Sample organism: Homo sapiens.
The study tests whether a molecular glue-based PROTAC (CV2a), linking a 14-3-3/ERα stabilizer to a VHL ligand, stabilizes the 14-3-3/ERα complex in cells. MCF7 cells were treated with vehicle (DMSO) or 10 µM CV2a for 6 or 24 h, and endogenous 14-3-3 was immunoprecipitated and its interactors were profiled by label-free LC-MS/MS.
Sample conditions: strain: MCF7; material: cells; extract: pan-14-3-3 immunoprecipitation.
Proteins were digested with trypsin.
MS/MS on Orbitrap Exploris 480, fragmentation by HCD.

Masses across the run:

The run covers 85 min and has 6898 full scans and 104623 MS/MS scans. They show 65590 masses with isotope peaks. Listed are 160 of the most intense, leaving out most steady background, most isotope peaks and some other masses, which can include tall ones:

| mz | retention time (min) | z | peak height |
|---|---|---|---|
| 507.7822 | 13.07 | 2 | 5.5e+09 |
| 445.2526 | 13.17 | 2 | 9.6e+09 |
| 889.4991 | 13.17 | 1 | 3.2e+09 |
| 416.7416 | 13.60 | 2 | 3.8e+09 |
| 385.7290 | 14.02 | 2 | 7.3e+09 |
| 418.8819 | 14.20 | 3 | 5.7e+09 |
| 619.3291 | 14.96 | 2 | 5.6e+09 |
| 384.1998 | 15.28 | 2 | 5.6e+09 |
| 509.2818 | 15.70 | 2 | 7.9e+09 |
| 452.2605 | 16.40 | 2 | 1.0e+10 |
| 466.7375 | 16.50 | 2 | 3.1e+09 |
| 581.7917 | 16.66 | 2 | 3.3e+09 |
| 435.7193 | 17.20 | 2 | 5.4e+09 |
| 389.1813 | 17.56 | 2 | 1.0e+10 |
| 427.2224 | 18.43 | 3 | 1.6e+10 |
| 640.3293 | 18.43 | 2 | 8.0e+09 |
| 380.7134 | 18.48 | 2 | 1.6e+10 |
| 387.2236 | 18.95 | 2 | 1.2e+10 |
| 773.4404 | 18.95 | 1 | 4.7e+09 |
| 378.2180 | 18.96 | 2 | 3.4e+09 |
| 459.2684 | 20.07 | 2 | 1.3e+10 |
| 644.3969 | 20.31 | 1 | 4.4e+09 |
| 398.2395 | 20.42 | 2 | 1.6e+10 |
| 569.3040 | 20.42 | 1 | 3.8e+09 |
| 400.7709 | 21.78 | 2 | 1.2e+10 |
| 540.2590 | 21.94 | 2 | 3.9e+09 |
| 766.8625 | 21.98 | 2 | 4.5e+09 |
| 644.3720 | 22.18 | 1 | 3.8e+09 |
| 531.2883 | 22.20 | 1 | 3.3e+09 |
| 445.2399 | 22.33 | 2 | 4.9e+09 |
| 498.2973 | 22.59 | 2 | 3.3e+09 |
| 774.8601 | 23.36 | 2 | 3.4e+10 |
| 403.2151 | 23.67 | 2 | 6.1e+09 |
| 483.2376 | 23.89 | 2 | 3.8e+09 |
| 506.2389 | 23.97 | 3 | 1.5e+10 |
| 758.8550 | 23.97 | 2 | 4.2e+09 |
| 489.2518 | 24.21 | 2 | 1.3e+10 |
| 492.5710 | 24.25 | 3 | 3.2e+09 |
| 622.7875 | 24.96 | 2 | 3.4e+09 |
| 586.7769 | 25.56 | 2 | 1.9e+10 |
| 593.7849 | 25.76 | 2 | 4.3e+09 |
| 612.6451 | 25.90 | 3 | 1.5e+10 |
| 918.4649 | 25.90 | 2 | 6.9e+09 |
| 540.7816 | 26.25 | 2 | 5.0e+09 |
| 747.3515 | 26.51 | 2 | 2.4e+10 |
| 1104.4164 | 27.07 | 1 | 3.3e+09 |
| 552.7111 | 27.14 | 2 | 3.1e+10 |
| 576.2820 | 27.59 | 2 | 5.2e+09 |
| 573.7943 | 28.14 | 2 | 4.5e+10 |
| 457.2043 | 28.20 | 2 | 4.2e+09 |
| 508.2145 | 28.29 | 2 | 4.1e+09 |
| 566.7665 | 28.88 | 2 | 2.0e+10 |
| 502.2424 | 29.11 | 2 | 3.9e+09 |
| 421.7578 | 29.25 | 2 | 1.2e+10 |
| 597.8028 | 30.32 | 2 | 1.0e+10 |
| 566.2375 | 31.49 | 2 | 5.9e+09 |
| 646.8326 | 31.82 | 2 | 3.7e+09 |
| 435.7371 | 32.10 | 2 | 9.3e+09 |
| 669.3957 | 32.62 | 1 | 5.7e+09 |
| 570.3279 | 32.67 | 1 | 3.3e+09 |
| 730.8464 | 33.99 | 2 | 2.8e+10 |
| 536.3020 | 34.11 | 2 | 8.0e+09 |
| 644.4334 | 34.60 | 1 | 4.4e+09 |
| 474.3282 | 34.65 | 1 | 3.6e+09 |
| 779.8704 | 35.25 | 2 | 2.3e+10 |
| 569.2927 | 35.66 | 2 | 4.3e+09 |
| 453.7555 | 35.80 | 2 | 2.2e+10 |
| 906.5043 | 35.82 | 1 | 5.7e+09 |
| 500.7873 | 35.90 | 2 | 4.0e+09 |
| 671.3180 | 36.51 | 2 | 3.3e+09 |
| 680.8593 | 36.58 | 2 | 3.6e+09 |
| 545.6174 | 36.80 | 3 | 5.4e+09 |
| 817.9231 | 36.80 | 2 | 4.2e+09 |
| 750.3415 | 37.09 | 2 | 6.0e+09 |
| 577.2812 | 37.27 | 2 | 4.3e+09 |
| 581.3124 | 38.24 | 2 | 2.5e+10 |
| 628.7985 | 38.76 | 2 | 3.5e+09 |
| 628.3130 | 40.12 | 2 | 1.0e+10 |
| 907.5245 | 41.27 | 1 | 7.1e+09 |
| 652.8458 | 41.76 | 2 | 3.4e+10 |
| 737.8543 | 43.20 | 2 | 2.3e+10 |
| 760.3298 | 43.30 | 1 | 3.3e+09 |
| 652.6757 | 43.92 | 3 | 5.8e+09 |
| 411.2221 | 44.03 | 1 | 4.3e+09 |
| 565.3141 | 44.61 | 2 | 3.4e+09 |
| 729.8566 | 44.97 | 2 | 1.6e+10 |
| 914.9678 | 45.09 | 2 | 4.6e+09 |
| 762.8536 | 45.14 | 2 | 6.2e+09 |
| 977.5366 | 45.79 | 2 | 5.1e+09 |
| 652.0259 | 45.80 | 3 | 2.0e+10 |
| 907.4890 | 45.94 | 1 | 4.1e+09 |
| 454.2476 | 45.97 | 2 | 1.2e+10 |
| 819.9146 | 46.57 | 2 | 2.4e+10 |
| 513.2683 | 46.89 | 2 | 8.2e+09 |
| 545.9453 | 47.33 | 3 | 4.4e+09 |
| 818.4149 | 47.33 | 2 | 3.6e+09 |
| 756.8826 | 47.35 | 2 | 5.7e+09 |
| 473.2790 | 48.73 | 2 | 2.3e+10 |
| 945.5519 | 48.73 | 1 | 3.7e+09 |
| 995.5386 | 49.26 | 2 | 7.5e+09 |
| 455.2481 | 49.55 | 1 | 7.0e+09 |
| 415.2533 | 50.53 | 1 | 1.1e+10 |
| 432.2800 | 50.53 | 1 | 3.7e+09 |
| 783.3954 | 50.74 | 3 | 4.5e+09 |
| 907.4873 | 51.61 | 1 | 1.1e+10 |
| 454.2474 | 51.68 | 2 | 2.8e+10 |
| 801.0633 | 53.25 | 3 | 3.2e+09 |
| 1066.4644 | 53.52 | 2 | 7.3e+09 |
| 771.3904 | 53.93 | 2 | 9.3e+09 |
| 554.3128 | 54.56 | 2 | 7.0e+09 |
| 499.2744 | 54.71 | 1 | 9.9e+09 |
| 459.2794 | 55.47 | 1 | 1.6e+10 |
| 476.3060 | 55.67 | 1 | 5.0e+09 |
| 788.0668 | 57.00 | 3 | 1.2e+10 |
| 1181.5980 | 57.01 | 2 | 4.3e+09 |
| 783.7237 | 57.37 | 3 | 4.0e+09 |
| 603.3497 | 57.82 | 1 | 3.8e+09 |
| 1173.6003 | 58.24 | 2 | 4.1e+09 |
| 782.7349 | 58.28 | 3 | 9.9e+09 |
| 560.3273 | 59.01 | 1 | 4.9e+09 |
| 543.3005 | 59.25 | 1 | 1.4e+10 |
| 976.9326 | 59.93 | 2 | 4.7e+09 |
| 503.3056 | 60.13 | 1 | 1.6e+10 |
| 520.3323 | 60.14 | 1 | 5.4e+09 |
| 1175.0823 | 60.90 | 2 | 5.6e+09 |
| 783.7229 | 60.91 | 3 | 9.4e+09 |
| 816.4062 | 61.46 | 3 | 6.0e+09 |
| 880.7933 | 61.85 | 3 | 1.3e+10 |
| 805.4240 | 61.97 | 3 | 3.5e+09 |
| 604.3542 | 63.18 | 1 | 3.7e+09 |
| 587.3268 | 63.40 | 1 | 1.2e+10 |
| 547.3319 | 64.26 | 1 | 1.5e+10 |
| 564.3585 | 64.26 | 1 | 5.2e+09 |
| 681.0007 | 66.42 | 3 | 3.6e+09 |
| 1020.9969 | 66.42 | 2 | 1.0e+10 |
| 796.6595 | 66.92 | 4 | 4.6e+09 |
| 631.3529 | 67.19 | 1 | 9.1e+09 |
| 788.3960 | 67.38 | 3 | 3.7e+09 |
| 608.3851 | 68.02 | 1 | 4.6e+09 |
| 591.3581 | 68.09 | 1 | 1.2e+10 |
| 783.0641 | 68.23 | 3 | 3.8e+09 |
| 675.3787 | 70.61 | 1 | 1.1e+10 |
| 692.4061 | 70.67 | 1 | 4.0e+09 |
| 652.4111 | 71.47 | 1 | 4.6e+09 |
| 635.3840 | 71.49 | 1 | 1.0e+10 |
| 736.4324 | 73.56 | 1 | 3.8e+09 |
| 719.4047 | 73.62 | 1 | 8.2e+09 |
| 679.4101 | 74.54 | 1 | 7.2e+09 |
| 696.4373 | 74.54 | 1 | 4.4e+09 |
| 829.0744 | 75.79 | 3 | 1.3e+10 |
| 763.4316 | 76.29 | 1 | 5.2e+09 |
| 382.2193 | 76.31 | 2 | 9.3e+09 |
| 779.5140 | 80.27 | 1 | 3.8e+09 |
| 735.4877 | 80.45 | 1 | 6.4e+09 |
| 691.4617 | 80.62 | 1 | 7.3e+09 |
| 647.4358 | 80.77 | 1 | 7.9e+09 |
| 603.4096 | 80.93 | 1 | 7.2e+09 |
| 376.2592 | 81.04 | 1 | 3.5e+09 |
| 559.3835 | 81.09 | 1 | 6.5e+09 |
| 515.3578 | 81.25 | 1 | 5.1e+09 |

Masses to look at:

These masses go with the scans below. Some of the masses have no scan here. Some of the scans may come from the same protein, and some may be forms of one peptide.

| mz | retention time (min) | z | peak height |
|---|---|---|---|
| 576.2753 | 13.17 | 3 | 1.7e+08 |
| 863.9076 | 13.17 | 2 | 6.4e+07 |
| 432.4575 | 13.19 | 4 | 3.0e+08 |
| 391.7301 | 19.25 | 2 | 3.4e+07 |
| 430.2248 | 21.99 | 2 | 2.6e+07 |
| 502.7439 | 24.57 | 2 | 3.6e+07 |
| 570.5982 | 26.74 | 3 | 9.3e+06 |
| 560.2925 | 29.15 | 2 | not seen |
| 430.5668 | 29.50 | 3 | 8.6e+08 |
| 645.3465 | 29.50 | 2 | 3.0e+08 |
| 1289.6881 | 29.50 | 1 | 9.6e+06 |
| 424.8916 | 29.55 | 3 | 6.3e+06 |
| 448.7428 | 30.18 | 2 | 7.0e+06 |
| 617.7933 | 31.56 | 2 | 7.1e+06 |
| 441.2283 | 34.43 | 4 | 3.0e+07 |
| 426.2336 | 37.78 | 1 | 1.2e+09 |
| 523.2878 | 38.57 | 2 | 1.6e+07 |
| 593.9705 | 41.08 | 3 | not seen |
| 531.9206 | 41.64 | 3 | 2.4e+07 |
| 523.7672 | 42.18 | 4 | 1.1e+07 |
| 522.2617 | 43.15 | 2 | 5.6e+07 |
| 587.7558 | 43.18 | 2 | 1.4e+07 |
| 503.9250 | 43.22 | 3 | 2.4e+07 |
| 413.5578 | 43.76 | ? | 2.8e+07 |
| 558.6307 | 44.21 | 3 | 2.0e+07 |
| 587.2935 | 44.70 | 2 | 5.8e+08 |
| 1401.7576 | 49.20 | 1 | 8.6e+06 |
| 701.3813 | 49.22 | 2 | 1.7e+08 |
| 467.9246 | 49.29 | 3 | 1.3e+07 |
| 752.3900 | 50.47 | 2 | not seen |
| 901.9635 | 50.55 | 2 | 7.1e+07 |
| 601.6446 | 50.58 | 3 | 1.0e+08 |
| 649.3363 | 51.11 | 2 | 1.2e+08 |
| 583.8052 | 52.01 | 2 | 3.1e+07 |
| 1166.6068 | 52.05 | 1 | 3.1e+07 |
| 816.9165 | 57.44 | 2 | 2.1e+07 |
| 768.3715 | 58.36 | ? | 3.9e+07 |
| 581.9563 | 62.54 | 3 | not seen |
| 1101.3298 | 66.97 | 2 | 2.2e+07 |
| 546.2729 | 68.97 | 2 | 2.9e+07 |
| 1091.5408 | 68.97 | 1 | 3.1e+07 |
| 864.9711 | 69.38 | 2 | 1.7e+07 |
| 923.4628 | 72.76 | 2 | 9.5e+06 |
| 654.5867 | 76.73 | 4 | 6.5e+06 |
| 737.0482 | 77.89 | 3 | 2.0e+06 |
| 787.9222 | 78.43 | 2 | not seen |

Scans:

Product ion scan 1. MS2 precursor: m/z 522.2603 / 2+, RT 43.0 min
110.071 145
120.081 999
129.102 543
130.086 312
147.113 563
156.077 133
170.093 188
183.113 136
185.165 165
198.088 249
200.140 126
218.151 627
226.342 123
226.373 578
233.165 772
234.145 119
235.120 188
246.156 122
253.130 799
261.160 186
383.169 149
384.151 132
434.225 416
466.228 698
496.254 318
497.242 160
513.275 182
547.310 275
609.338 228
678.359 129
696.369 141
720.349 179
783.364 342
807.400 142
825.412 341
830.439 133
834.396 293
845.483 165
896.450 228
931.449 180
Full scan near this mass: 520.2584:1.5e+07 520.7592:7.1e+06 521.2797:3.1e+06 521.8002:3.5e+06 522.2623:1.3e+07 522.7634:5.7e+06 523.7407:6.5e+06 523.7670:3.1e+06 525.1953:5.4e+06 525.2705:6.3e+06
Peptide: FLNDTSLPH - almost certain
Assigned peaks: Imm-H at 110.071, Imm-F at 120.081, y1 at 156.077, a2 at 233.165, y2-H2O at 235.120, y2 at 253.130, b2 at 261.160, y7 at 783.364, y8 at 896.450

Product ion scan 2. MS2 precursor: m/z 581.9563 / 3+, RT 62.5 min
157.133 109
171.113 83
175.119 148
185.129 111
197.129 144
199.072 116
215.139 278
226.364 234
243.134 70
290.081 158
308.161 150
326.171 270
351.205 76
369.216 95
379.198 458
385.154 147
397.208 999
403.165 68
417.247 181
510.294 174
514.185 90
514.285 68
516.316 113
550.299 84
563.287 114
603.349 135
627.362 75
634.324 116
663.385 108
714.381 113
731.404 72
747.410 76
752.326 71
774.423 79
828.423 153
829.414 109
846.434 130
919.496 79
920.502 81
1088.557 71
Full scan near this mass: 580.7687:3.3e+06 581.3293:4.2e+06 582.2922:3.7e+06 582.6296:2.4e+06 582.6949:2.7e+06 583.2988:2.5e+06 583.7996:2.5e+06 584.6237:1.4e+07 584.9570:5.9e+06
Peptide: EIC[Carbamidomethyl]ELT[Dehydrated]GIDQSVLER - about even / EIC[Carbamidomethyl]E[Dehydrated]LTGIDQSVLER - less likely / EIC[Carbamidomethyl]ELTGID[Dehydrated]QSVLER - less likely
Assigned peaks (best match): y1 at 175.119, a2 at 215.139, b2 at 243.134, ELT[Dehydrated]-H2O internal at 308.161, ELT[Dehydrated] internal at 326.171, b3-H2O at 385.154, b3 at 403.165, y3 at 417.247, y4 at 516.316, y5 at 603.349, y6-NH3 at 714.381, y6 at 731.404, y7-H2O at 828.423, y7-NH3 at 829.414, y7 at 846.434

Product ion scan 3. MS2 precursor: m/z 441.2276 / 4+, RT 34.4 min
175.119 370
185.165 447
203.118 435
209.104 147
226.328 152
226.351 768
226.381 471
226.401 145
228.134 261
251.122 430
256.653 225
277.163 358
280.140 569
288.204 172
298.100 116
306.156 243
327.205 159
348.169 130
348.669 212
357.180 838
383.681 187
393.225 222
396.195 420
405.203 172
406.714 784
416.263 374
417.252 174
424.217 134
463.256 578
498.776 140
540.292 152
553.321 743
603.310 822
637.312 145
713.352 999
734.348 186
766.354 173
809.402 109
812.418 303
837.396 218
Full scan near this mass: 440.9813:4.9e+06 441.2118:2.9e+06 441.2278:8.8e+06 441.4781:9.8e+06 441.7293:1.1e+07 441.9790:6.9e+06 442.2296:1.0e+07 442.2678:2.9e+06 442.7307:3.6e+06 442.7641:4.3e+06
Peptide: AAHIFN[Ammonia-loss]EALVC[Carbamidomethyl]HQIR - more likely than not
Assigned peaks: y1 at 175.119, AH internal at 209.104, y4^2+ at 277.163, b3 at 280.140, y2 at 288.204, C[Carbamidomethyl]H internal at 298.100, y5-NH3^2+ at 348.669, y5^2+ at 357.180, b7^2+ at 383.681, b4 at 393.225, y6^2+ at 406.714, y3 at 416.263, y7^2+ at 463.256, y8^2+ at 498.776, b5 at 540.292, y4 at 553.321, b6 at 637.312, y5 at 713.352, b7 at 766.354, y6 at 812.418, b8 at 837.396

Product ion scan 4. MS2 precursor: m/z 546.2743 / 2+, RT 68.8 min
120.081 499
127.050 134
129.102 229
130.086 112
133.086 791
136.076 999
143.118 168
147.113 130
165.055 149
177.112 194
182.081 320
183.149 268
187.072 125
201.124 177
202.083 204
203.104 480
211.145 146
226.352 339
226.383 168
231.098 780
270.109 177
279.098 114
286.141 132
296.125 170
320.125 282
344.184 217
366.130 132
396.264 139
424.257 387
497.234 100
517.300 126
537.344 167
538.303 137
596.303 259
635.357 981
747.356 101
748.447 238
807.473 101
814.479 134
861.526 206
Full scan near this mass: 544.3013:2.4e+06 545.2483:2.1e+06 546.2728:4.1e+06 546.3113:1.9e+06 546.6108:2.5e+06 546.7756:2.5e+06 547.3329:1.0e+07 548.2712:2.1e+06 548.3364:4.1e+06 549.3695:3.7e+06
Peptide: GDPLGGVISNY - highly likely
Assigned peaks: Imm-Y at 136.076, y1 at 182.081, b3 at 270.109, y2-NH3 at 279.098, y2 at 296.125, y3-NH3 at 366.130, PLGGV internal at 424.257, b6 at 497.234, PLGGVI internal at 537.344, b7 at 596.303

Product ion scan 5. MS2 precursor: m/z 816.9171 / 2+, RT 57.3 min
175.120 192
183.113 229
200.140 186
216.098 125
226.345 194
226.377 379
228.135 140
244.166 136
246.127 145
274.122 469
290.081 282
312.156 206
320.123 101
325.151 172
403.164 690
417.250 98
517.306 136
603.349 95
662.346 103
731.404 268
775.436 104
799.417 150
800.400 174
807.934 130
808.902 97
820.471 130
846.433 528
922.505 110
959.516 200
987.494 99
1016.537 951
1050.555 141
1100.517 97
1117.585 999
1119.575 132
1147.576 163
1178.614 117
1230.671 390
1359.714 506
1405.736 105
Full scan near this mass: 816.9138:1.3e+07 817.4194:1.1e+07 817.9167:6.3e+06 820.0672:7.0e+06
Peptide: IC[Carbamidomethyl]ELTGIDQSVLER - almost certain
Assigned peaks: y1 at 175.120, QS internal at 216.098, a2 at 246.127, b2 at 274.122, C[Carbamidomethyl]E internal at 290.081, b3 at 403.164, y3 at 417.250, y5 at 603.349, y6 at 731.404, y7 at 846.433, y8 at 959.516, y9 at 1016.537, y10 at 1117.585, y11 at 1230.671, y12 at 1359.714

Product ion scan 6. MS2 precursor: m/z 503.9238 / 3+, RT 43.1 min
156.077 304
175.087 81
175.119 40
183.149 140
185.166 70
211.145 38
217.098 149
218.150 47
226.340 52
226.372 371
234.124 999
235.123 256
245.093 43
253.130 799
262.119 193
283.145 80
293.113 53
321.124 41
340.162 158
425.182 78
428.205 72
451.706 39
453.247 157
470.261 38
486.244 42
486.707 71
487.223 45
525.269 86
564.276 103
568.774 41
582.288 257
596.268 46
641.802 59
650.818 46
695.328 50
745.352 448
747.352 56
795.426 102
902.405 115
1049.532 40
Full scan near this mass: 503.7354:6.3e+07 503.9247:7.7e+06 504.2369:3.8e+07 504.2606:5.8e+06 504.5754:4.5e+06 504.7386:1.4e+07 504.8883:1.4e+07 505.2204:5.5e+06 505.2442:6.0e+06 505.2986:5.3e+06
Peptide: PIYSPEKVEEYR - more likely than not
Assigned peaks: y1 at 175.119, a2 at 183.149, b2 at 211.145, y8^2+ at 525.269, y9^2+ at 568.774, y4 at 596.268, y10-NH3^2+ at 641.802, y5 at 695.328, y8 at 1049.532

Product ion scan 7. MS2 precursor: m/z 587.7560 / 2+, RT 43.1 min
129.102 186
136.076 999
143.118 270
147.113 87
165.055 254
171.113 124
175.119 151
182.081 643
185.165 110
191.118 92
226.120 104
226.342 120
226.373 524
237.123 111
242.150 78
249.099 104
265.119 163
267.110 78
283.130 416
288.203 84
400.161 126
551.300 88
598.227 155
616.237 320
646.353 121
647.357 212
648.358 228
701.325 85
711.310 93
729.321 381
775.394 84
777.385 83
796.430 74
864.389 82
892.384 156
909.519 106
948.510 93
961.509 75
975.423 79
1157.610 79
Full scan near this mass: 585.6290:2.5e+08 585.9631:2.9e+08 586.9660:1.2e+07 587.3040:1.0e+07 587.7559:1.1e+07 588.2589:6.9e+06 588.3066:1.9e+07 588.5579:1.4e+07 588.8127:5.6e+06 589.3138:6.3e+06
Peptide: FDHSEIYTY - almost certain
Assigned peaks: Imm-Y at 136.076, y1 at 182.081, y2-H2O at 265.119, y2 at 283.130, b3 at 400.161, b5-H2O at 598.227, b5 at 616.237, a6 at 701.325, b6-H2O at 711.310, b6 at 729.321, a7 at 864.389, b7 at 892.384, b8-H2O at 975.423

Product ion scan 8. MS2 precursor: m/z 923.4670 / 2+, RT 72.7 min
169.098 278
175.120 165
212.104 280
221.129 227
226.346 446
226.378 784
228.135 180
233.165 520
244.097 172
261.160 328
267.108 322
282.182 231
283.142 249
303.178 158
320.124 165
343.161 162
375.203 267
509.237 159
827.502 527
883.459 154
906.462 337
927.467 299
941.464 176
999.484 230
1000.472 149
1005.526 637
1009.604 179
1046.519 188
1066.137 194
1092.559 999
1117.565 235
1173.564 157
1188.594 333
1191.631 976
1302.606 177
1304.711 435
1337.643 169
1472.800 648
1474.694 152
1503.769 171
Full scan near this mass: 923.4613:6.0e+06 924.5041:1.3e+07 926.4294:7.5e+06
Peptide: [Carbamyl]-EAVTTIAAYWHGTQVR - less likely
Assigned peaks: y1 at 175.120, b2 at 244.097, b3 at 343.161, y7 at 883.459, y8 at 1046.519, y9 at 1117.565, y10 at 1188.594, y13 at 1503.769

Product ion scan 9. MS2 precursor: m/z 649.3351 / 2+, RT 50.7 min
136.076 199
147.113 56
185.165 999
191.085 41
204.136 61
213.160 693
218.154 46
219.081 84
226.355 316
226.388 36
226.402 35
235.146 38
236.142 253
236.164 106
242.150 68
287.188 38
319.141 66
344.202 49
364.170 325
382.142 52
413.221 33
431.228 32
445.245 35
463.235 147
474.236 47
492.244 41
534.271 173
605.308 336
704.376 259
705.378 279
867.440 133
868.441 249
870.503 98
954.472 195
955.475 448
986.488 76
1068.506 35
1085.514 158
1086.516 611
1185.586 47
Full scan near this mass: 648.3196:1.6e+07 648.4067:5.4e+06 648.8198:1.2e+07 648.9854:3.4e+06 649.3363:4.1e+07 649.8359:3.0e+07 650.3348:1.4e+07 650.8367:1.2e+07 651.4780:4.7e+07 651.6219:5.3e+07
Peptide: LVMSYVAAVC[Carbamidomethyl]GK - almost certain
Assigned peaks: Imm-Y at 136.076, y1 at 147.113, a2 at 185.165, MS-CO internal at 191.085, y2 at 204.136, b2 at 213.160, MS internal at 219.081, VAA internal at 242.150, b3 at 344.202, y3 at 364.170, MSY internal at 382.142, b4-H2O at 413.221, b4 at 431.228, y4 at 463.235, y5 at 534.271, y6 at 605.308, y7 at 704.376, y8 at 867.440, y9 at 954.472, y10 at 1085.514

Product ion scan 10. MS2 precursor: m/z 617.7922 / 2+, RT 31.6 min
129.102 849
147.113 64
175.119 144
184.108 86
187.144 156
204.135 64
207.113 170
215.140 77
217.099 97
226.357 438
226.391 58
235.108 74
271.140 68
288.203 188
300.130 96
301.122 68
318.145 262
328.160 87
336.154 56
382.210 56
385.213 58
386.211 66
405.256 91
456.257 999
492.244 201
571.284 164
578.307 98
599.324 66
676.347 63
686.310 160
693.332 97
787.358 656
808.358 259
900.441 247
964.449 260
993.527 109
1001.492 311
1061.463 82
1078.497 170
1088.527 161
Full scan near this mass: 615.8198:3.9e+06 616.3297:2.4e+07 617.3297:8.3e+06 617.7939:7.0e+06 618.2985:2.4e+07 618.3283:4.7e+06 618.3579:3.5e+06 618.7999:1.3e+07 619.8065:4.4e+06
Peptide: [Carbamidomethyl]-VNGVDDAANFR - highly likely
Assigned peaks: a1 at 129.102, y1 at 175.119, b2 at 271.140, b3 at 328.160, y5 at 578.307, y6 at 693.332, y7 at 808.358, y9 at 964.449, y10-NH3 at 1061.463, y10 at 1078.497

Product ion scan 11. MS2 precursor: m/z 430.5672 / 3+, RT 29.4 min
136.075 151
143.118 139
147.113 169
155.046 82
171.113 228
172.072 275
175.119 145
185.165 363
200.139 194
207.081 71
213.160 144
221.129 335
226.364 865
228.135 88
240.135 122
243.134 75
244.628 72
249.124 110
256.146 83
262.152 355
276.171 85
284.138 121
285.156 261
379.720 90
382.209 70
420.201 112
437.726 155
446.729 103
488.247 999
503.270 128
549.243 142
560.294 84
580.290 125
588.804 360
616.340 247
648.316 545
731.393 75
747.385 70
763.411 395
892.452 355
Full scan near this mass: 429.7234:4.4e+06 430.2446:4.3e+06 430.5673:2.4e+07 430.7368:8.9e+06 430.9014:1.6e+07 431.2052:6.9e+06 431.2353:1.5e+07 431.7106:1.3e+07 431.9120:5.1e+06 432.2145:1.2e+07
Peptide: LGNIEFKPESR - almost certain
Assigned peaks: a2 at 143.118, b2 at 171.113, GN internal at 172.072, y1 at 175.119, NI-CO internal at 200.139, NI internal at 228.135, IE internal at 243.134, y4^2+ at 244.628, y2 at 262.152, FK internal at 276.171, b3 at 285.156, y6^2+ at 382.209, y7-H2O^2+ at 437.726, y7^2+ at 446.729, y4 at 488.247, y8^2+ at 503.270, y9^2+ at 560.294, y10-NH3^2+ at 580.290, y10^2+ at 588.804, y5 at 616.340, y6 at 763.411, y7 at 892.452

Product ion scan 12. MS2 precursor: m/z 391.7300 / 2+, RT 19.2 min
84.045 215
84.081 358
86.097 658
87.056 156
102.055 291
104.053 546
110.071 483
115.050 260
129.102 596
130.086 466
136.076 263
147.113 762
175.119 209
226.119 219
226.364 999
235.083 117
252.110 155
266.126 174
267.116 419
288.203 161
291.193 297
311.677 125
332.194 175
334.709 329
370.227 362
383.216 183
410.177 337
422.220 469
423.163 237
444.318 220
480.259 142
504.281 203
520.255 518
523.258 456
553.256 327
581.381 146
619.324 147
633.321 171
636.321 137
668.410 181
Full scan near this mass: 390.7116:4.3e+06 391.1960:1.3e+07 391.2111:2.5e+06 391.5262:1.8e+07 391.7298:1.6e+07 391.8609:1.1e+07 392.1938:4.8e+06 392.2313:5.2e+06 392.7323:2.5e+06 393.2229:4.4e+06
Peptide: [Carbamyl]-ASHALIK - more likely than not
Assigned peaks: Imm-K-NH3 at 84.081, Imm-L/I at 86.097, a1 at 87.056, Imm-H at 110.071, b1 at 115.050, y1-H2O at 129.102, y1-NH3 at 130.086, y1 at 147.113, y5^2+ at 291.193, y6^2+ at 334.709, prec-NH3^2+ at 383.216, b4 at 410.177, y4 at 444.318, b5 at 523.258, y5 at 581.381, y6 at 668.410

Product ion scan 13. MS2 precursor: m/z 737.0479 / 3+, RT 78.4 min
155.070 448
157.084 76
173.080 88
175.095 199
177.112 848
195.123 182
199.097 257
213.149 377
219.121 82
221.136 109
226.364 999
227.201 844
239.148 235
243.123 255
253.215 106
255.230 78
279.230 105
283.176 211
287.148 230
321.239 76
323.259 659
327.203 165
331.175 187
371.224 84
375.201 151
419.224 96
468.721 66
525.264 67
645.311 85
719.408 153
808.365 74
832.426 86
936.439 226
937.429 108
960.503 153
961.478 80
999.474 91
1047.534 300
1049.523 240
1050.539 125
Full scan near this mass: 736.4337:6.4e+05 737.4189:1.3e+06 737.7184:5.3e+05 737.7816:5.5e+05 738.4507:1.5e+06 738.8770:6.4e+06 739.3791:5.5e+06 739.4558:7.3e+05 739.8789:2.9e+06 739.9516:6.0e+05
Peptide: NFHVFYQLLSGASEELLNK - highly likely
Assigned peaks: b7^2+ at 468.721, b8^2+ at 525.264, b5 at 645.311, b6 at 808.365, b7 at 936.439, y9 at 960.503, y10 at 1047.534, b8 at 1049.523

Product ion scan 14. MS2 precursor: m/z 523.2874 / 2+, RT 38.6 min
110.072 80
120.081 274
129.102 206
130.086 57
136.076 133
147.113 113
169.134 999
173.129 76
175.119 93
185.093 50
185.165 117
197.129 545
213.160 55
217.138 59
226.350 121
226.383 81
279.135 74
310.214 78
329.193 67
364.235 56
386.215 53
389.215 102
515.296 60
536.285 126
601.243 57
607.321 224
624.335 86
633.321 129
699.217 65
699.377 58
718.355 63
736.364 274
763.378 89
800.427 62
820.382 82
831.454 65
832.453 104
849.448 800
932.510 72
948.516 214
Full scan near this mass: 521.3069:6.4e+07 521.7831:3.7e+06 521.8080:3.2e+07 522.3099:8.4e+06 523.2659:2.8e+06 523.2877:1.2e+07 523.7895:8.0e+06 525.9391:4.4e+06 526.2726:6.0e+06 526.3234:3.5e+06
Peptide: PVLEAFGNAK - almost certain
Assigned peaks: Imm-F at 120.081, y1-H2O at 129.102, y1-NH3 at 130.086, y1 at 147.113, a2 at 169.134, VL-CO internal at 185.165, b2 at 197.129, VL internal at 213.160, b3 at 310.214, y4 at 389.215, y5 at 536.285, y6 at 607.321, y7-H2O at 718.355, y7 at 736.364, y8 at 849.448, y9 at 948.516

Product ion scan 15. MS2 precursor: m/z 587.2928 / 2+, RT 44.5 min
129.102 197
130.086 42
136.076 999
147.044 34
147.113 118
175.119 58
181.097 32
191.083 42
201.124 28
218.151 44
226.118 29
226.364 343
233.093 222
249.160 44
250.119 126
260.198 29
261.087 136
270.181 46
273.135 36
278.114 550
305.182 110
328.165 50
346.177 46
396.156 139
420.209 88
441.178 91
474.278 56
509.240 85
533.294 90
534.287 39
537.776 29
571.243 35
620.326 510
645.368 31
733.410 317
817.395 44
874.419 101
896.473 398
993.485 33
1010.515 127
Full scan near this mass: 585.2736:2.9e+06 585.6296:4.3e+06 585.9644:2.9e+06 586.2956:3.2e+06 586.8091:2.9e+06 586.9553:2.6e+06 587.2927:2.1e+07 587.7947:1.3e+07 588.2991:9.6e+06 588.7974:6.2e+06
Peptide: YNYLSLDSAK - almost certain
Assigned peaks: y1-H2O at 129.102, y1-NH3 at 130.086, Imm-Y at 136.076, y1 at 147.113, y2-NH3 at 201.124, y2 at 218.151, a2 at 250.119, b2-NH3 at 261.087, b2 at 278.114, y3 at 305.182, y4 at 420.209, b3 at 441.178, y5 at 533.294, y6 at 620.326, y7 at 733.410, y8 at 896.473, y9-NH3 at 993.485, y9 at 1010.515

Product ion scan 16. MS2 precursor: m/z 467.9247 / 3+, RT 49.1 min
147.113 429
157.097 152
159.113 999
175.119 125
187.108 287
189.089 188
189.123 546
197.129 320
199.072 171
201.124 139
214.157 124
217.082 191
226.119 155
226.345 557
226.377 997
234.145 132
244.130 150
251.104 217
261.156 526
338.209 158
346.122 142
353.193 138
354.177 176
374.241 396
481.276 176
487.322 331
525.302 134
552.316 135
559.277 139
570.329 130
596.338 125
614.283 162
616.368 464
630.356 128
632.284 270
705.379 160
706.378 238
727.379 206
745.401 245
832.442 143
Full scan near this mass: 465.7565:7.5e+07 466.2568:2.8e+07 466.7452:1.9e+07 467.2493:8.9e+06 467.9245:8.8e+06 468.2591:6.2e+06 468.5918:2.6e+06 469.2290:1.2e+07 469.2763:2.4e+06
Peptide: QLLSGASEELLNK - almost certain
Assigned peaks: y1 at 147.113, a2 at 214.157, y2-NH3 at 244.130, y2 at 261.156, b3-NH3 at 338.209, y3 at 374.241, b5-H2O at 481.276, y4 at 487.322, b6-H2O at 552.316, b6 at 570.329, y5 at 616.368, y7 at 832.442

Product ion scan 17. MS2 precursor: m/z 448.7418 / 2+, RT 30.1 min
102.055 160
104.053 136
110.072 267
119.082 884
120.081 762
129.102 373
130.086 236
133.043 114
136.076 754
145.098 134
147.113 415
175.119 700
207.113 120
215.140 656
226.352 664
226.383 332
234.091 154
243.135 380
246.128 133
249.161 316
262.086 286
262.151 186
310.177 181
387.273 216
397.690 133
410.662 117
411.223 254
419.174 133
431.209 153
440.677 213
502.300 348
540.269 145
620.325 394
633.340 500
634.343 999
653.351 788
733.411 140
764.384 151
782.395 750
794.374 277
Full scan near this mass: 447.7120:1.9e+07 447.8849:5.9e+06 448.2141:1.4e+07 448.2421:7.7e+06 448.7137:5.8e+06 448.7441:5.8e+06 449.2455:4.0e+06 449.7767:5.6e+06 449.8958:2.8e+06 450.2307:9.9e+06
Peptide: IELETYK as its M+1 isotope - highly likely
Assigned peaks: Imm-E at 102.055, y1-H2O at 129.102, y1-NH3 at 130.086, Imm-Y at 136.076, y1 at 147.113, a2 at 215.140, b2 at 243.135, y2 at 310.177, y3 at 411.223, y4 at 540.269, y5 at 653.351, y6-H2O at 764.384, y6 at 782.395

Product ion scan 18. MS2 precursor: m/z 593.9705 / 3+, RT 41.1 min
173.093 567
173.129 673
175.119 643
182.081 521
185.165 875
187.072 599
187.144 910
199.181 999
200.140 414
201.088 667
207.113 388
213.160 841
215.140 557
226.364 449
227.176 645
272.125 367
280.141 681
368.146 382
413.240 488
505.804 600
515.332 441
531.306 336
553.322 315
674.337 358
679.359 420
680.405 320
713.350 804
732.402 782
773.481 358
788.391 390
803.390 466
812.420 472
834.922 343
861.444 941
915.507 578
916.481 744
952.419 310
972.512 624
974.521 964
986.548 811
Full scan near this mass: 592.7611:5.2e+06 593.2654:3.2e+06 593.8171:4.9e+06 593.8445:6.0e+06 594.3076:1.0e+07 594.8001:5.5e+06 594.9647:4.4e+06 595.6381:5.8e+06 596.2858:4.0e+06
Peptide: AAHIFN[Deamidated]EALVC[Carbamidomethyl]HQIR - more likely than not
Assigned peaks: y1 at 175.119, b3 at 280.141, y4 at 553.322, y5 at 713.350, b14^2+ at 803.390, y6 at 812.420

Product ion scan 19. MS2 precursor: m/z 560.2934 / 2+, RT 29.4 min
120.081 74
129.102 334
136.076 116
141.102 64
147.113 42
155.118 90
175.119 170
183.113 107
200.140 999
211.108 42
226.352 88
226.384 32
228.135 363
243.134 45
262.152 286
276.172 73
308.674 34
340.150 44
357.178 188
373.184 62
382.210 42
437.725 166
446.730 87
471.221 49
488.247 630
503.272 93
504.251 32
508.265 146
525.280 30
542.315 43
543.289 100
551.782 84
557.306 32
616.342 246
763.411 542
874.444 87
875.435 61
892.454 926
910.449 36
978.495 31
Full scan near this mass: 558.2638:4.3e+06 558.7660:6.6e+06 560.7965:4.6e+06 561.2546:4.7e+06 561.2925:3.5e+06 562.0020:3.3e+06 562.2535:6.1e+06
Relative to scan 11, this peptide measures about 170.11 Da lighter. The peaks in common include scan 11's y2, y4, y5, y6, y6^2+, y7, y7^2+ and y8^2+.
Peptide: NIEFKPESR - almost certain
Assigned peaks: Imm-F at 120.081, y1 at 175.119, a2 at 200.140, b2-NH3 at 211.108, b2 at 228.135, IE internal at 243.134, y2 at 262.152, FK internal at 276.172, y5^2+ at 308.674, b3-NH3 at 340.150, b3 at 357.178, y3-H2O at 373.184, y6^2+ at 382.210, y7-H2O^2+ at 437.725, y7^2+ at 446.730, y4-NH3 at 471.221, y4 at 488.247, y8^2+ at 503.272, b4 at 504.251, prec-NH3^2+ at 551.782, y5 at 616.342, y6 at 763.411, y7-H2O at 874.444, y7-NH3 at 875.435, y7 at 892.454

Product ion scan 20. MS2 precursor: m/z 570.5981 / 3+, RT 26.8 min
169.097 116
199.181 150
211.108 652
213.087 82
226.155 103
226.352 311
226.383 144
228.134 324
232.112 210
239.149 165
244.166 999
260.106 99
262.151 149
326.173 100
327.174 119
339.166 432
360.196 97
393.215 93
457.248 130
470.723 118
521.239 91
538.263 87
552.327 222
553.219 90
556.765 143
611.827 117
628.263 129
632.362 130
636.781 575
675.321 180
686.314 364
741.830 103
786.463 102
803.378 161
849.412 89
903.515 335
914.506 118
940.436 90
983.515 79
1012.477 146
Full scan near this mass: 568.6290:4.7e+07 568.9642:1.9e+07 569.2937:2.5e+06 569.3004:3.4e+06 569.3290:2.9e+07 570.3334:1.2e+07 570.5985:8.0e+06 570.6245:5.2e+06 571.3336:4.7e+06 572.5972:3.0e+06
Peptide: LNQ[Ammonia-loss]VC[Carbamidomethyl]ATHQHFESR - more likely than not
Assigned peaks: b2-NH3 at 211.108, b2 at 228.134, VC[Carbamidomethyl]-CO internal at 232.112, VC[Carbamidomethyl] internal at 260.106, y2 at 262.151, b3 at 339.166, y7^2+ at 470.723, y4 at 538.263, y9^2+ at 556.765, y10-NH3^2+ at 628.263, y10^2+ at 636.781, y5 at 675.321, y11^2+ at 686.314, y12^2+ at 741.830, y6 at 803.378, y7 at 940.436

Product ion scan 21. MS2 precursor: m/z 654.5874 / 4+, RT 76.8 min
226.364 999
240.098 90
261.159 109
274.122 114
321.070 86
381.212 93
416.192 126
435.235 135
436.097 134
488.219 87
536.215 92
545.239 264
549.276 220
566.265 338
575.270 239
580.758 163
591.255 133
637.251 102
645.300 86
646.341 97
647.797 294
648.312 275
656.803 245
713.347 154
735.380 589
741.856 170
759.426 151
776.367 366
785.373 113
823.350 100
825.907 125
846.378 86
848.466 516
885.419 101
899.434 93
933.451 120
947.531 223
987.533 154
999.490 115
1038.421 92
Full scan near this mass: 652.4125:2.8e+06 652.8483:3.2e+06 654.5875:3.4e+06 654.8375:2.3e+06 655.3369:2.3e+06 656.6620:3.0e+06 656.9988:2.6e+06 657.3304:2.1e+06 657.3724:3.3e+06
Peptide: RFDHSEIYTYIGSVVISVNPYR - almost certain
Assigned peaks: y3 at 435.235, y4 at 549.276, b9-H2O^2+ at 566.265, b9^2+ at 575.270, b10-H2O^2+ at 647.797, b10^2+ at 656.803, b11^2+ at 713.347, y6 at 735.380, b12^2+ at 741.856, b13-H2O^2+ at 776.367, b13^2+ at 785.373, b14-H2O^2+ at 825.907, y7 at 848.466, b7 at 885.419, y8 at 947.531

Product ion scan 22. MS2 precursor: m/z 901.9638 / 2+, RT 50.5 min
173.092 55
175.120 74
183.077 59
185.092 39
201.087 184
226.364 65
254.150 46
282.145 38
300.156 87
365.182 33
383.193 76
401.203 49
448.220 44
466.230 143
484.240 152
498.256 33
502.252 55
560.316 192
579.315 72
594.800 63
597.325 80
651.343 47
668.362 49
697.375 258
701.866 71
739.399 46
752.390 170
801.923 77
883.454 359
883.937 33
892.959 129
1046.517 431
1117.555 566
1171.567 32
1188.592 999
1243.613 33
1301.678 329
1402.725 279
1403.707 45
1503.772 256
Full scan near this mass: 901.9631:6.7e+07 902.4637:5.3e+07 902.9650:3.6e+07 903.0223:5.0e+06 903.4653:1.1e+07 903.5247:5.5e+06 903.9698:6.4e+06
Peptide: EAVTTIAAYWHGTQVR - almost certain
Assigned peaks: a2 at 173.092, y1 at 175.120, b2-H2O at 183.077, b2 at 201.087, b3-H2O at 282.145, b3 at 300.156, b4-H2O at 383.193, b4 at 401.203, b5-H2O at 484.240, b5 at 502.252, y5 at 560.316, y10^2+ at 594.800, b6-H2O at 597.325, y11^2+ at 651.343, b7-H2O at 668.362, y6 at 697.375, y12^2+ at 701.866, b8-H2O at 739.399, y13^2+ at 752.390, y14^2+ at 801.923, y7 at 883.454, prec-H2O^2+ at 892.959, y8 at 1046.517, y9 at 1117.555, y10-NH3 at 1171.567, y10 at 1188.592, b11 at 1243.613, y11 at 1301.678, y12 at 1402.725, y13 at 1503.772

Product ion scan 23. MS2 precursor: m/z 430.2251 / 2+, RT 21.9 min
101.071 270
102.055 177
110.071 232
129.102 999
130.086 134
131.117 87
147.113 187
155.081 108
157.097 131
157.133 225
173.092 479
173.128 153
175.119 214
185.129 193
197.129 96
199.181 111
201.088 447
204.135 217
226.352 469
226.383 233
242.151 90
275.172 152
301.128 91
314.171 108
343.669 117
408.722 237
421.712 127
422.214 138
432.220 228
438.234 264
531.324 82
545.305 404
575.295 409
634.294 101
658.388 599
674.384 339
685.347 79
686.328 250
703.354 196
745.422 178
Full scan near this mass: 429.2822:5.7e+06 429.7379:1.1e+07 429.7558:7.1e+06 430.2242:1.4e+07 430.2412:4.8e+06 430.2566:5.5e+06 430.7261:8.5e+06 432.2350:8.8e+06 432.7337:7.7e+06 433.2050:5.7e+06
Peptide: [Carbamyl]-IQHYAGK - highly likely
Assigned peaks: Imm-Q at 101.071, Imm-H at 110.071, a1 at 129.102, y1-NH3 at 130.086, y1 at 147.113, b1 at 157.097, y2 at 204.135, y3 at 275.172, y6-NH3^2+ at 343.669, prec-NH3^2+ at 421.712, b3 at 422.214, y4 at 438.234, y5 at 575.295, y6-NH3 at 686.328, y6 at 703.354

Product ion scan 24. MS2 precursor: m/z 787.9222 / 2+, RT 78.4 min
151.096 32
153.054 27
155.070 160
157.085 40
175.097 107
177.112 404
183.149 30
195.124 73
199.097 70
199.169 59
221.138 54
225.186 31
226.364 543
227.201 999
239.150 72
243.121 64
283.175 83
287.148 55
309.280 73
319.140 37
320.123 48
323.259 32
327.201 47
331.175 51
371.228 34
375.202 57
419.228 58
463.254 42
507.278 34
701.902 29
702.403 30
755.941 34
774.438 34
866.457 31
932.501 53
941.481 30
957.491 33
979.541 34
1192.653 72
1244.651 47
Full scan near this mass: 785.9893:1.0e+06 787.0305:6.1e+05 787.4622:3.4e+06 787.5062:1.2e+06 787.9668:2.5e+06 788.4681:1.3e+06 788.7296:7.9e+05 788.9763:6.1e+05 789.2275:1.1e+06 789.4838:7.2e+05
Peptide: GDPLGGVISNYLLEK - about even
Assigned peaks: y3-H2O at 371.228, y13^2+ at 701.902, y13^2+ iso1 at 702.403, y7 at 866.457, y8 at 979.541, y11 at 1192.653

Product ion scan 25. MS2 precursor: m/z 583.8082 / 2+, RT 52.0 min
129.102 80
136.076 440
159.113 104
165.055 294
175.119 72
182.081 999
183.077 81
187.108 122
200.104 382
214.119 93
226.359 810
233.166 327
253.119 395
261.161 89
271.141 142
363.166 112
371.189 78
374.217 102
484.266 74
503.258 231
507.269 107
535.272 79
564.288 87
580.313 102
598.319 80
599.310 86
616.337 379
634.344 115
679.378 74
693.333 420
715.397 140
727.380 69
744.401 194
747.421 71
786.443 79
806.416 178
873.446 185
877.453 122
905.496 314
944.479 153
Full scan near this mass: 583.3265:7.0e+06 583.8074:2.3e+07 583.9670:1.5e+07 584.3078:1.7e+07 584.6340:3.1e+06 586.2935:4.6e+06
Peptide: VSTTLNVAQAY - almost certain
Assigned peaks: Imm-Y at 136.076, a2 at 159.113, y1 at 182.081, b2 at 187.108, y2 at 253.119, AQA internal at 271.141, y3-H2O at 363.166, b4-H2O at 371.189, b6-H2O at 598.319, b6-NH3 at 599.310, b6 at 616.337, b7 at 715.397, b8 at 786.443

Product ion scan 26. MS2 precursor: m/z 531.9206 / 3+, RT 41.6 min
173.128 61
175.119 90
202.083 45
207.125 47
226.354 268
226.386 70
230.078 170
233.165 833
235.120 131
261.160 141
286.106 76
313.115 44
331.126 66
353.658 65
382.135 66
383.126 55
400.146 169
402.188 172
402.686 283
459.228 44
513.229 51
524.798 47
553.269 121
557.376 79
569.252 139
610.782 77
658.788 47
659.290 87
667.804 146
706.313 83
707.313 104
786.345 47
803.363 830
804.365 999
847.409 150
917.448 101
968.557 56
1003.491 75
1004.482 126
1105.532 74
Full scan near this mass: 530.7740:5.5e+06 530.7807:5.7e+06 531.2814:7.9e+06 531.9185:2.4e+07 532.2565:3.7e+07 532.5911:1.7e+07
Relative to scan 1, the neutral mass is about 550.23 Da heavier. Shared peaks include that scan's b2. Moved by the same mass: that scan's y1 to 706.313 (y5 here), y2 to 803.363 (y6 here).
Peptide: FLNDTSLPHSC[Carbamidomethyl]FR - almost certain
Assigned peaks: y1 at 175.119, a2 at 233.165, b2 at 261.160, NDT-H2O internal at 313.115, NDT internal at 331.126, y5^2+ at 353.658, y6^2+ at 402.188, y4 at 569.252, y11-NH3^2+ at 658.788, y5 at 706.313, y6-NH3 at 786.345, y6 at 803.363

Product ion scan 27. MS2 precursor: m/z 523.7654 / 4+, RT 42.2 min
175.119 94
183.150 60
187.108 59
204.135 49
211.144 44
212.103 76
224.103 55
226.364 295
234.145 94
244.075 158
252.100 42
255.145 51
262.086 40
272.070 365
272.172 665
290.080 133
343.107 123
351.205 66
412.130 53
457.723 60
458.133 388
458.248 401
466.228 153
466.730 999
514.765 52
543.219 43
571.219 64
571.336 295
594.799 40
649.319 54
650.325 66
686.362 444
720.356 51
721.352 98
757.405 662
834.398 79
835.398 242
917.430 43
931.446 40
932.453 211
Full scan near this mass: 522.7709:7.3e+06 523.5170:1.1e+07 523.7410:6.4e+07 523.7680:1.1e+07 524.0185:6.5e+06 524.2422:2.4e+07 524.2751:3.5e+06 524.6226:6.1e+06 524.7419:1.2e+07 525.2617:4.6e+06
Peptide: no reliable match

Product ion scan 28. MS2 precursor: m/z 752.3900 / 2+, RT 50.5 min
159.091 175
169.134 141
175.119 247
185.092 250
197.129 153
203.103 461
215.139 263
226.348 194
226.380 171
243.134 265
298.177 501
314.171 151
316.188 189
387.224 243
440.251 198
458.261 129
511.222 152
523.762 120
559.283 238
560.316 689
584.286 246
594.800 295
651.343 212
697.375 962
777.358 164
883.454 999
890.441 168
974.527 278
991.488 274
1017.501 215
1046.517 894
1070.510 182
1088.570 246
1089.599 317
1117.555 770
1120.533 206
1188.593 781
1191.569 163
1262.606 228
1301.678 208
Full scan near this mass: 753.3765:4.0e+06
Relative to scan 22, this peptide measures about 299.15 Da lighter. Shared peaks include that scan's y6, y7, y8, y9, y10, y10^2+, y11 and y11^2+. Moved by the same mass: that scan's b5 to 203.103 (b2 here).
Peptide: TTIAAYWHGTQVR - almost certain
Assigned peaks: Imm-W at 159.091, y1 at 175.119, b2-H2O at 185.092, TI-H2O internal at 197.129, b2 at 203.103, TI internal at 215.139, b3-H2O at 298.177, b3 at 316.188, b4 at 387.224, b5-H2O at 440.251, b5 at 458.261, y8^2+ at 523.762, y9^2+ at 559.283, y5 at 560.316, y10^2+ at 594.800, y11^2+ at 651.343, y6 at 697.375, y7 at 883.454, y8 at 1046.517, y9 at 1117.555, y10 at 1188.593, y11 at 1301.678

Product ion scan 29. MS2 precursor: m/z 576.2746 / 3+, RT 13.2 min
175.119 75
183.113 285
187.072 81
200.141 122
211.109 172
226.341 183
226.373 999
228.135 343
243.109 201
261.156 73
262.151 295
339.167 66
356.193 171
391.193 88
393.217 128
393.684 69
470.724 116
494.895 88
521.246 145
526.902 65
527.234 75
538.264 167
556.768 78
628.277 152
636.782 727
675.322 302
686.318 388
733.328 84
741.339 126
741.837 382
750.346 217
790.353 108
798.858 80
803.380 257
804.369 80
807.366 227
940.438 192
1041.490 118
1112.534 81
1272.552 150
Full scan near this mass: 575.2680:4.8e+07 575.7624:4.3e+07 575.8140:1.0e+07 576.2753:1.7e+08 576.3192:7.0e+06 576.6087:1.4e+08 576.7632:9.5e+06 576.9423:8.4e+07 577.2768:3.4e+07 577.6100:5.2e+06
Peptide: LNQVC[Carbamidomethyl]ATHQHFESR - almost certain
Assigned peaks: y1 at 175.119, a2 at 200.141, b2-NH3 at 211.109, b2 at 228.135, NQ internal at 243.109, y2 at 262.151, b3-NH3 at 339.167, b3 at 356.193, y3 at 391.193, y6-NH3^2+ at 393.684, y7^2+ at 470.724, y8^2+ at 521.246, y4 at 538.264, y9^2+ at 556.768, y10-NH3^2+ at 628.277, y10^2+ at 636.782, y5 at 675.322, b12^2+ at 733.328, y12-H2O^2+ at 741.339, y12-NH3^2+ at 741.837, y12^2+ at 750.346, y13-NH3^2+ at 798.858, y6 at 803.380, y13^2+ at 807.366, y7 at 940.438, y8 at 1041.490, y9 at 1112.534, y10 at 1272.552

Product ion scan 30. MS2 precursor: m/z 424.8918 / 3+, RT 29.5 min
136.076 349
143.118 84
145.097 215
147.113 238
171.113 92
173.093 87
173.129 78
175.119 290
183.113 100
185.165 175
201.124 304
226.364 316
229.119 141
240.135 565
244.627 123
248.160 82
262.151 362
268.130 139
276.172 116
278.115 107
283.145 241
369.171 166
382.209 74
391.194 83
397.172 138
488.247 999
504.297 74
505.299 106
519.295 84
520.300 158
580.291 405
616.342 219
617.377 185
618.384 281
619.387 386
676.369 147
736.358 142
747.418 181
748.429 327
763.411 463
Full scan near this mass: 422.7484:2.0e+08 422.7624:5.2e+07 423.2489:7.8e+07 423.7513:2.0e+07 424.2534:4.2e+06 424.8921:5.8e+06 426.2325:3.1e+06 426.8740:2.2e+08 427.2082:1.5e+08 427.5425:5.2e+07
Compared with scan 11, the neutral mass is about 17.03 Da lighter. Recurring here: that scan's b2, y1, y2, y4, y4^2+, y5, y6 and y6^2+. Moved by the same mass, divided by the ion's charge: that scan's b3 to 268.130, y10^2+ to 580.291.
Peptide: LGN[Ammonia-loss]IEFKPESR - more likely than not
Assigned peaks: a2 at 143.118, b2 at 171.113, y1 at 175.119, a3 at 240.135, y4^2+ at 244.627, y2 at 262.151, b3 at 268.130, FK internal at 276.172, y6^2+ at 382.209, y3 at 391.194, GN[Ammonia-loss]IE internal at 397.172, y4 at 488.247, y10^2+ at 580.291, y5 at 616.342, y6 at 763.411

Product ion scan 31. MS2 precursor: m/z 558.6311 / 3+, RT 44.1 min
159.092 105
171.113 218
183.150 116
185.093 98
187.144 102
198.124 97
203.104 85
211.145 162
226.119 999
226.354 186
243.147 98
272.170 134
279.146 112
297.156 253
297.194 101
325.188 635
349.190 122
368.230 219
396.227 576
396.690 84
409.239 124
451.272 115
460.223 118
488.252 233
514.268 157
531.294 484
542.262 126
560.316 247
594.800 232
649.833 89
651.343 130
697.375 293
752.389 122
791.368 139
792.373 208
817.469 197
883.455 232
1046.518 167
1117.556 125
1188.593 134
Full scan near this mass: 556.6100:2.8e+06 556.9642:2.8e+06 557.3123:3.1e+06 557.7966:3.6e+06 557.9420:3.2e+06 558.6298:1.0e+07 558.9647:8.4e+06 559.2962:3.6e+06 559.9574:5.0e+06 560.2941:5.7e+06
Relative to scan 22, the neutral mass is about 129.04 Da lighter. The peaks in common include that scan's y6, y7, y8, y9, y10, y10^2+, y11^2+ and y13^2+. Shifted by that mass: scan 22's b3 to 171.113 (b2 here).
Peptide: AVTTIAAYWHGTQVR - almost certain
Assigned peaks: Imm-W at 159.092, b2 at 171.113, y4-H2O^2+ at 243.147, y6^2+ at 349.190, y5 at 560.316, y10^2+ at 594.800, y11^2+ at 651.343, y6 at 697.375, y13^2+ at 752.389, y7 at 883.455, y8 at 1046.518, y9 at 1117.556, y10 at 1188.593

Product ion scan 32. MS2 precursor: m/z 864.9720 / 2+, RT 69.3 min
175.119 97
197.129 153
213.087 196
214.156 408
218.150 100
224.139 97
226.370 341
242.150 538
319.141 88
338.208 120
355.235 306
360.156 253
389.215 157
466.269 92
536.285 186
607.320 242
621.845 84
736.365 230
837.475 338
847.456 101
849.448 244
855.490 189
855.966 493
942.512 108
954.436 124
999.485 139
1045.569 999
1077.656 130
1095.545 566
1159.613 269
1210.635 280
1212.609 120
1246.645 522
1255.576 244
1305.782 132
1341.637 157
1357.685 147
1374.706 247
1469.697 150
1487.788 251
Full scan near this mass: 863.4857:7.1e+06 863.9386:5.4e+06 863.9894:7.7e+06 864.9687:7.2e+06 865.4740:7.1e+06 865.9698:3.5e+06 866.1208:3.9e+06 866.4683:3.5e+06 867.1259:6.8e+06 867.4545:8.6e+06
Against scan 14, the neutral mass is about 683.37 Da heavier. Shared peaks include scan 14's y4, y5, y6, y7 and y8.
Peptide: QLLQSNPVLEAFGNAK - almost certain
Assigned peaks: PV internal at 197.129, a2 at 214.156, y2 at 218.150, b2-H2O at 224.139, b2 at 242.150, FGN internal at 319.141, b3-NH3 at 338.208, b3 at 355.235, y4 at 389.215, b4-NH3 at 466.269, y5 at 536.285, y6 at 607.320, y7 at 736.365, y8 at 849.448, prec-H2O^2+ at 855.966, y10 at 1045.569, y11 at 1159.613, y12 at 1246.645, y13-NH3 at 1357.685, y13 at 1374.706, y14 at 1487.788

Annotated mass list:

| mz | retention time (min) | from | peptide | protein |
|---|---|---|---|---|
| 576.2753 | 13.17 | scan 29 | LNQVC[Carbamidomethyl]ATHQHFESR | MYO1B |
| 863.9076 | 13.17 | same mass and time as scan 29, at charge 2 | LNQVC[Carbamidomethyl]ATHQHFESR | MYO1B |
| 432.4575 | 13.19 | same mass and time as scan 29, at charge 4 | LNQVC[Carbamidomethyl]ATHQHFESR | MYO1B |
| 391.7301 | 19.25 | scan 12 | [Carbamyl]-ASHALIK (uncertain) | MYO1B, if the peptide is right |
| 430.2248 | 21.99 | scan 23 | [Carbamyl]-IQHYAGK | MYO1B (or a close relative) |
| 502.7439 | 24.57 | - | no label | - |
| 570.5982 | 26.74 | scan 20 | LNQ[Ammonia-loss]VC[Carbamidomethyl]ATHQHFESR (uncertain) | MYO1B, if the peptide is right |
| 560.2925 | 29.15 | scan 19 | NIEFKPESR | MYO1B |
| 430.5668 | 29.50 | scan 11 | LGNIEFKPESR | MYO1B |
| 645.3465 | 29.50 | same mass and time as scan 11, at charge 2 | LGNIEFKPESR | MYO1B |
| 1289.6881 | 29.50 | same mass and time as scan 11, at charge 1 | LGNIEFKPESR | MYO1B |
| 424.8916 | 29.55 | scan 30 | LGN[Ammonia-loss]IEFKPESR (uncertain) | MYO1B, if the peptide is right |
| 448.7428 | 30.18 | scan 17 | IELETYK as its M+1 isotope | - |
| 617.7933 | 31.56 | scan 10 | [Carbamidomethyl]-VNGVDDAANFR | MYO1B |
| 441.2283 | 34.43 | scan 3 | AAHIFN[Ammonia-loss]EALVC[Carbamidomethyl]HQIR (uncertain) | MYO1B, if the peptide is right |
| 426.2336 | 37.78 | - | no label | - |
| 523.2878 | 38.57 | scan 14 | PVLEAFGNAK | MYO1B (or a close relative) |
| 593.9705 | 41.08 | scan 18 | AAHIFN[Deamidated]EALVC[Carbamidomethyl]HQIR (uncertain) | MYO1B, if the peptide is right |
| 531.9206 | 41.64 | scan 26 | FLNDTSLPHSC[Carbamidomethyl]FR | MYO1B |
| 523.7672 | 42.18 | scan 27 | no label | - |
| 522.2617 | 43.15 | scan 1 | FLNDTSLPH | MYO1B |
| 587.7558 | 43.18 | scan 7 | FDHSEIYTY | MYO1B |
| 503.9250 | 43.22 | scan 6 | PIYSPEKVEEYR (uncertain) | MYO1B, if the peptide is right |
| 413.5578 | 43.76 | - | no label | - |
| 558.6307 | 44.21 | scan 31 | AVTTIAAYWHGTQVR | a variant or close relative of MYO1B |
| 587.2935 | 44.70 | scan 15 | YNYLSLDSAK | MYO1B |
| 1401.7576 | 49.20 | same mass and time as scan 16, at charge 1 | QLLSGASEELLNK | MYO1B |
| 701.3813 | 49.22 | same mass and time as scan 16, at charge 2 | QLLSGASEELLNK | MYO1B |
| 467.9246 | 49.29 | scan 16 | QLLSGASEELLNK | MYO1B |
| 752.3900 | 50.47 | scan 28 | TTIAAYWHGTQVR | a variant or close relative of MYO1B |
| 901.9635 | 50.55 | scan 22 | EAVTTIAAYWHGTQVR | a variant or close relative of MYO1B |
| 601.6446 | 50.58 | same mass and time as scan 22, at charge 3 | EAVTTIAAYWHGTQVR | a variant or close relative of MYO1B |
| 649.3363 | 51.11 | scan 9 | LVMSYVAAVC[Carbamidomethyl]GK | MYO1B (or a close relative) |
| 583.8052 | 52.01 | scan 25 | VSTTLNVAQAY | MYO1B |
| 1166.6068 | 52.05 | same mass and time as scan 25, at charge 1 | VSTTLNVAQAY | MYO1B |
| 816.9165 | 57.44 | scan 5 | IC[Carbamidomethyl]ELTGIDQSVLER | MYO1B |
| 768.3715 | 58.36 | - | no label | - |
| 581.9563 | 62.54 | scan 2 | EIC[Carbamidomethyl]ELT[Dehydrated]GIDQSVLER (site uncertain) | MYO1B |
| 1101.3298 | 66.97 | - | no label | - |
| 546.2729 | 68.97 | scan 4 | GDPLGGVISNY | MYO1B |
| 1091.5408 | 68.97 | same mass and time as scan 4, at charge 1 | GDPLGGVISNY | MYO1B |
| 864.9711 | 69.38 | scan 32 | QLLQSNPVLEAFGNAK | MYO1B (or a close relative) |
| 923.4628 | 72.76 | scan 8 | [Carbamyl]-EAVTTIAAYWHGTQVR (only a guess) | a variant or close relative of MYO1B, if the peptide is right |
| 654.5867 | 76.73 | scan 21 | RFDHSEIYTYIGSVVISVNPYR | MYO1B |
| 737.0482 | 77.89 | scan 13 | NFHVFYQLLSGASEELLNK | MYO1B |
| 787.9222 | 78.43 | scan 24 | GDPLGGVISNYLLEK (uncertain) | MYO1B, if the peptide is right |

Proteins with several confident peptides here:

- Scans 1, 2, 4, 5, 7, 9, 10, 11, 13, 14, 15, 16, 19, 21, 22, 23, 25, 26, 28, 29, 31 and 32: 22 peptides of Unconventional myosin-Ib (MYO1B, O43795) or of its close relatives. Scans 3, 6, 8, 12, 18, 20, 24 and 30 may belong here too.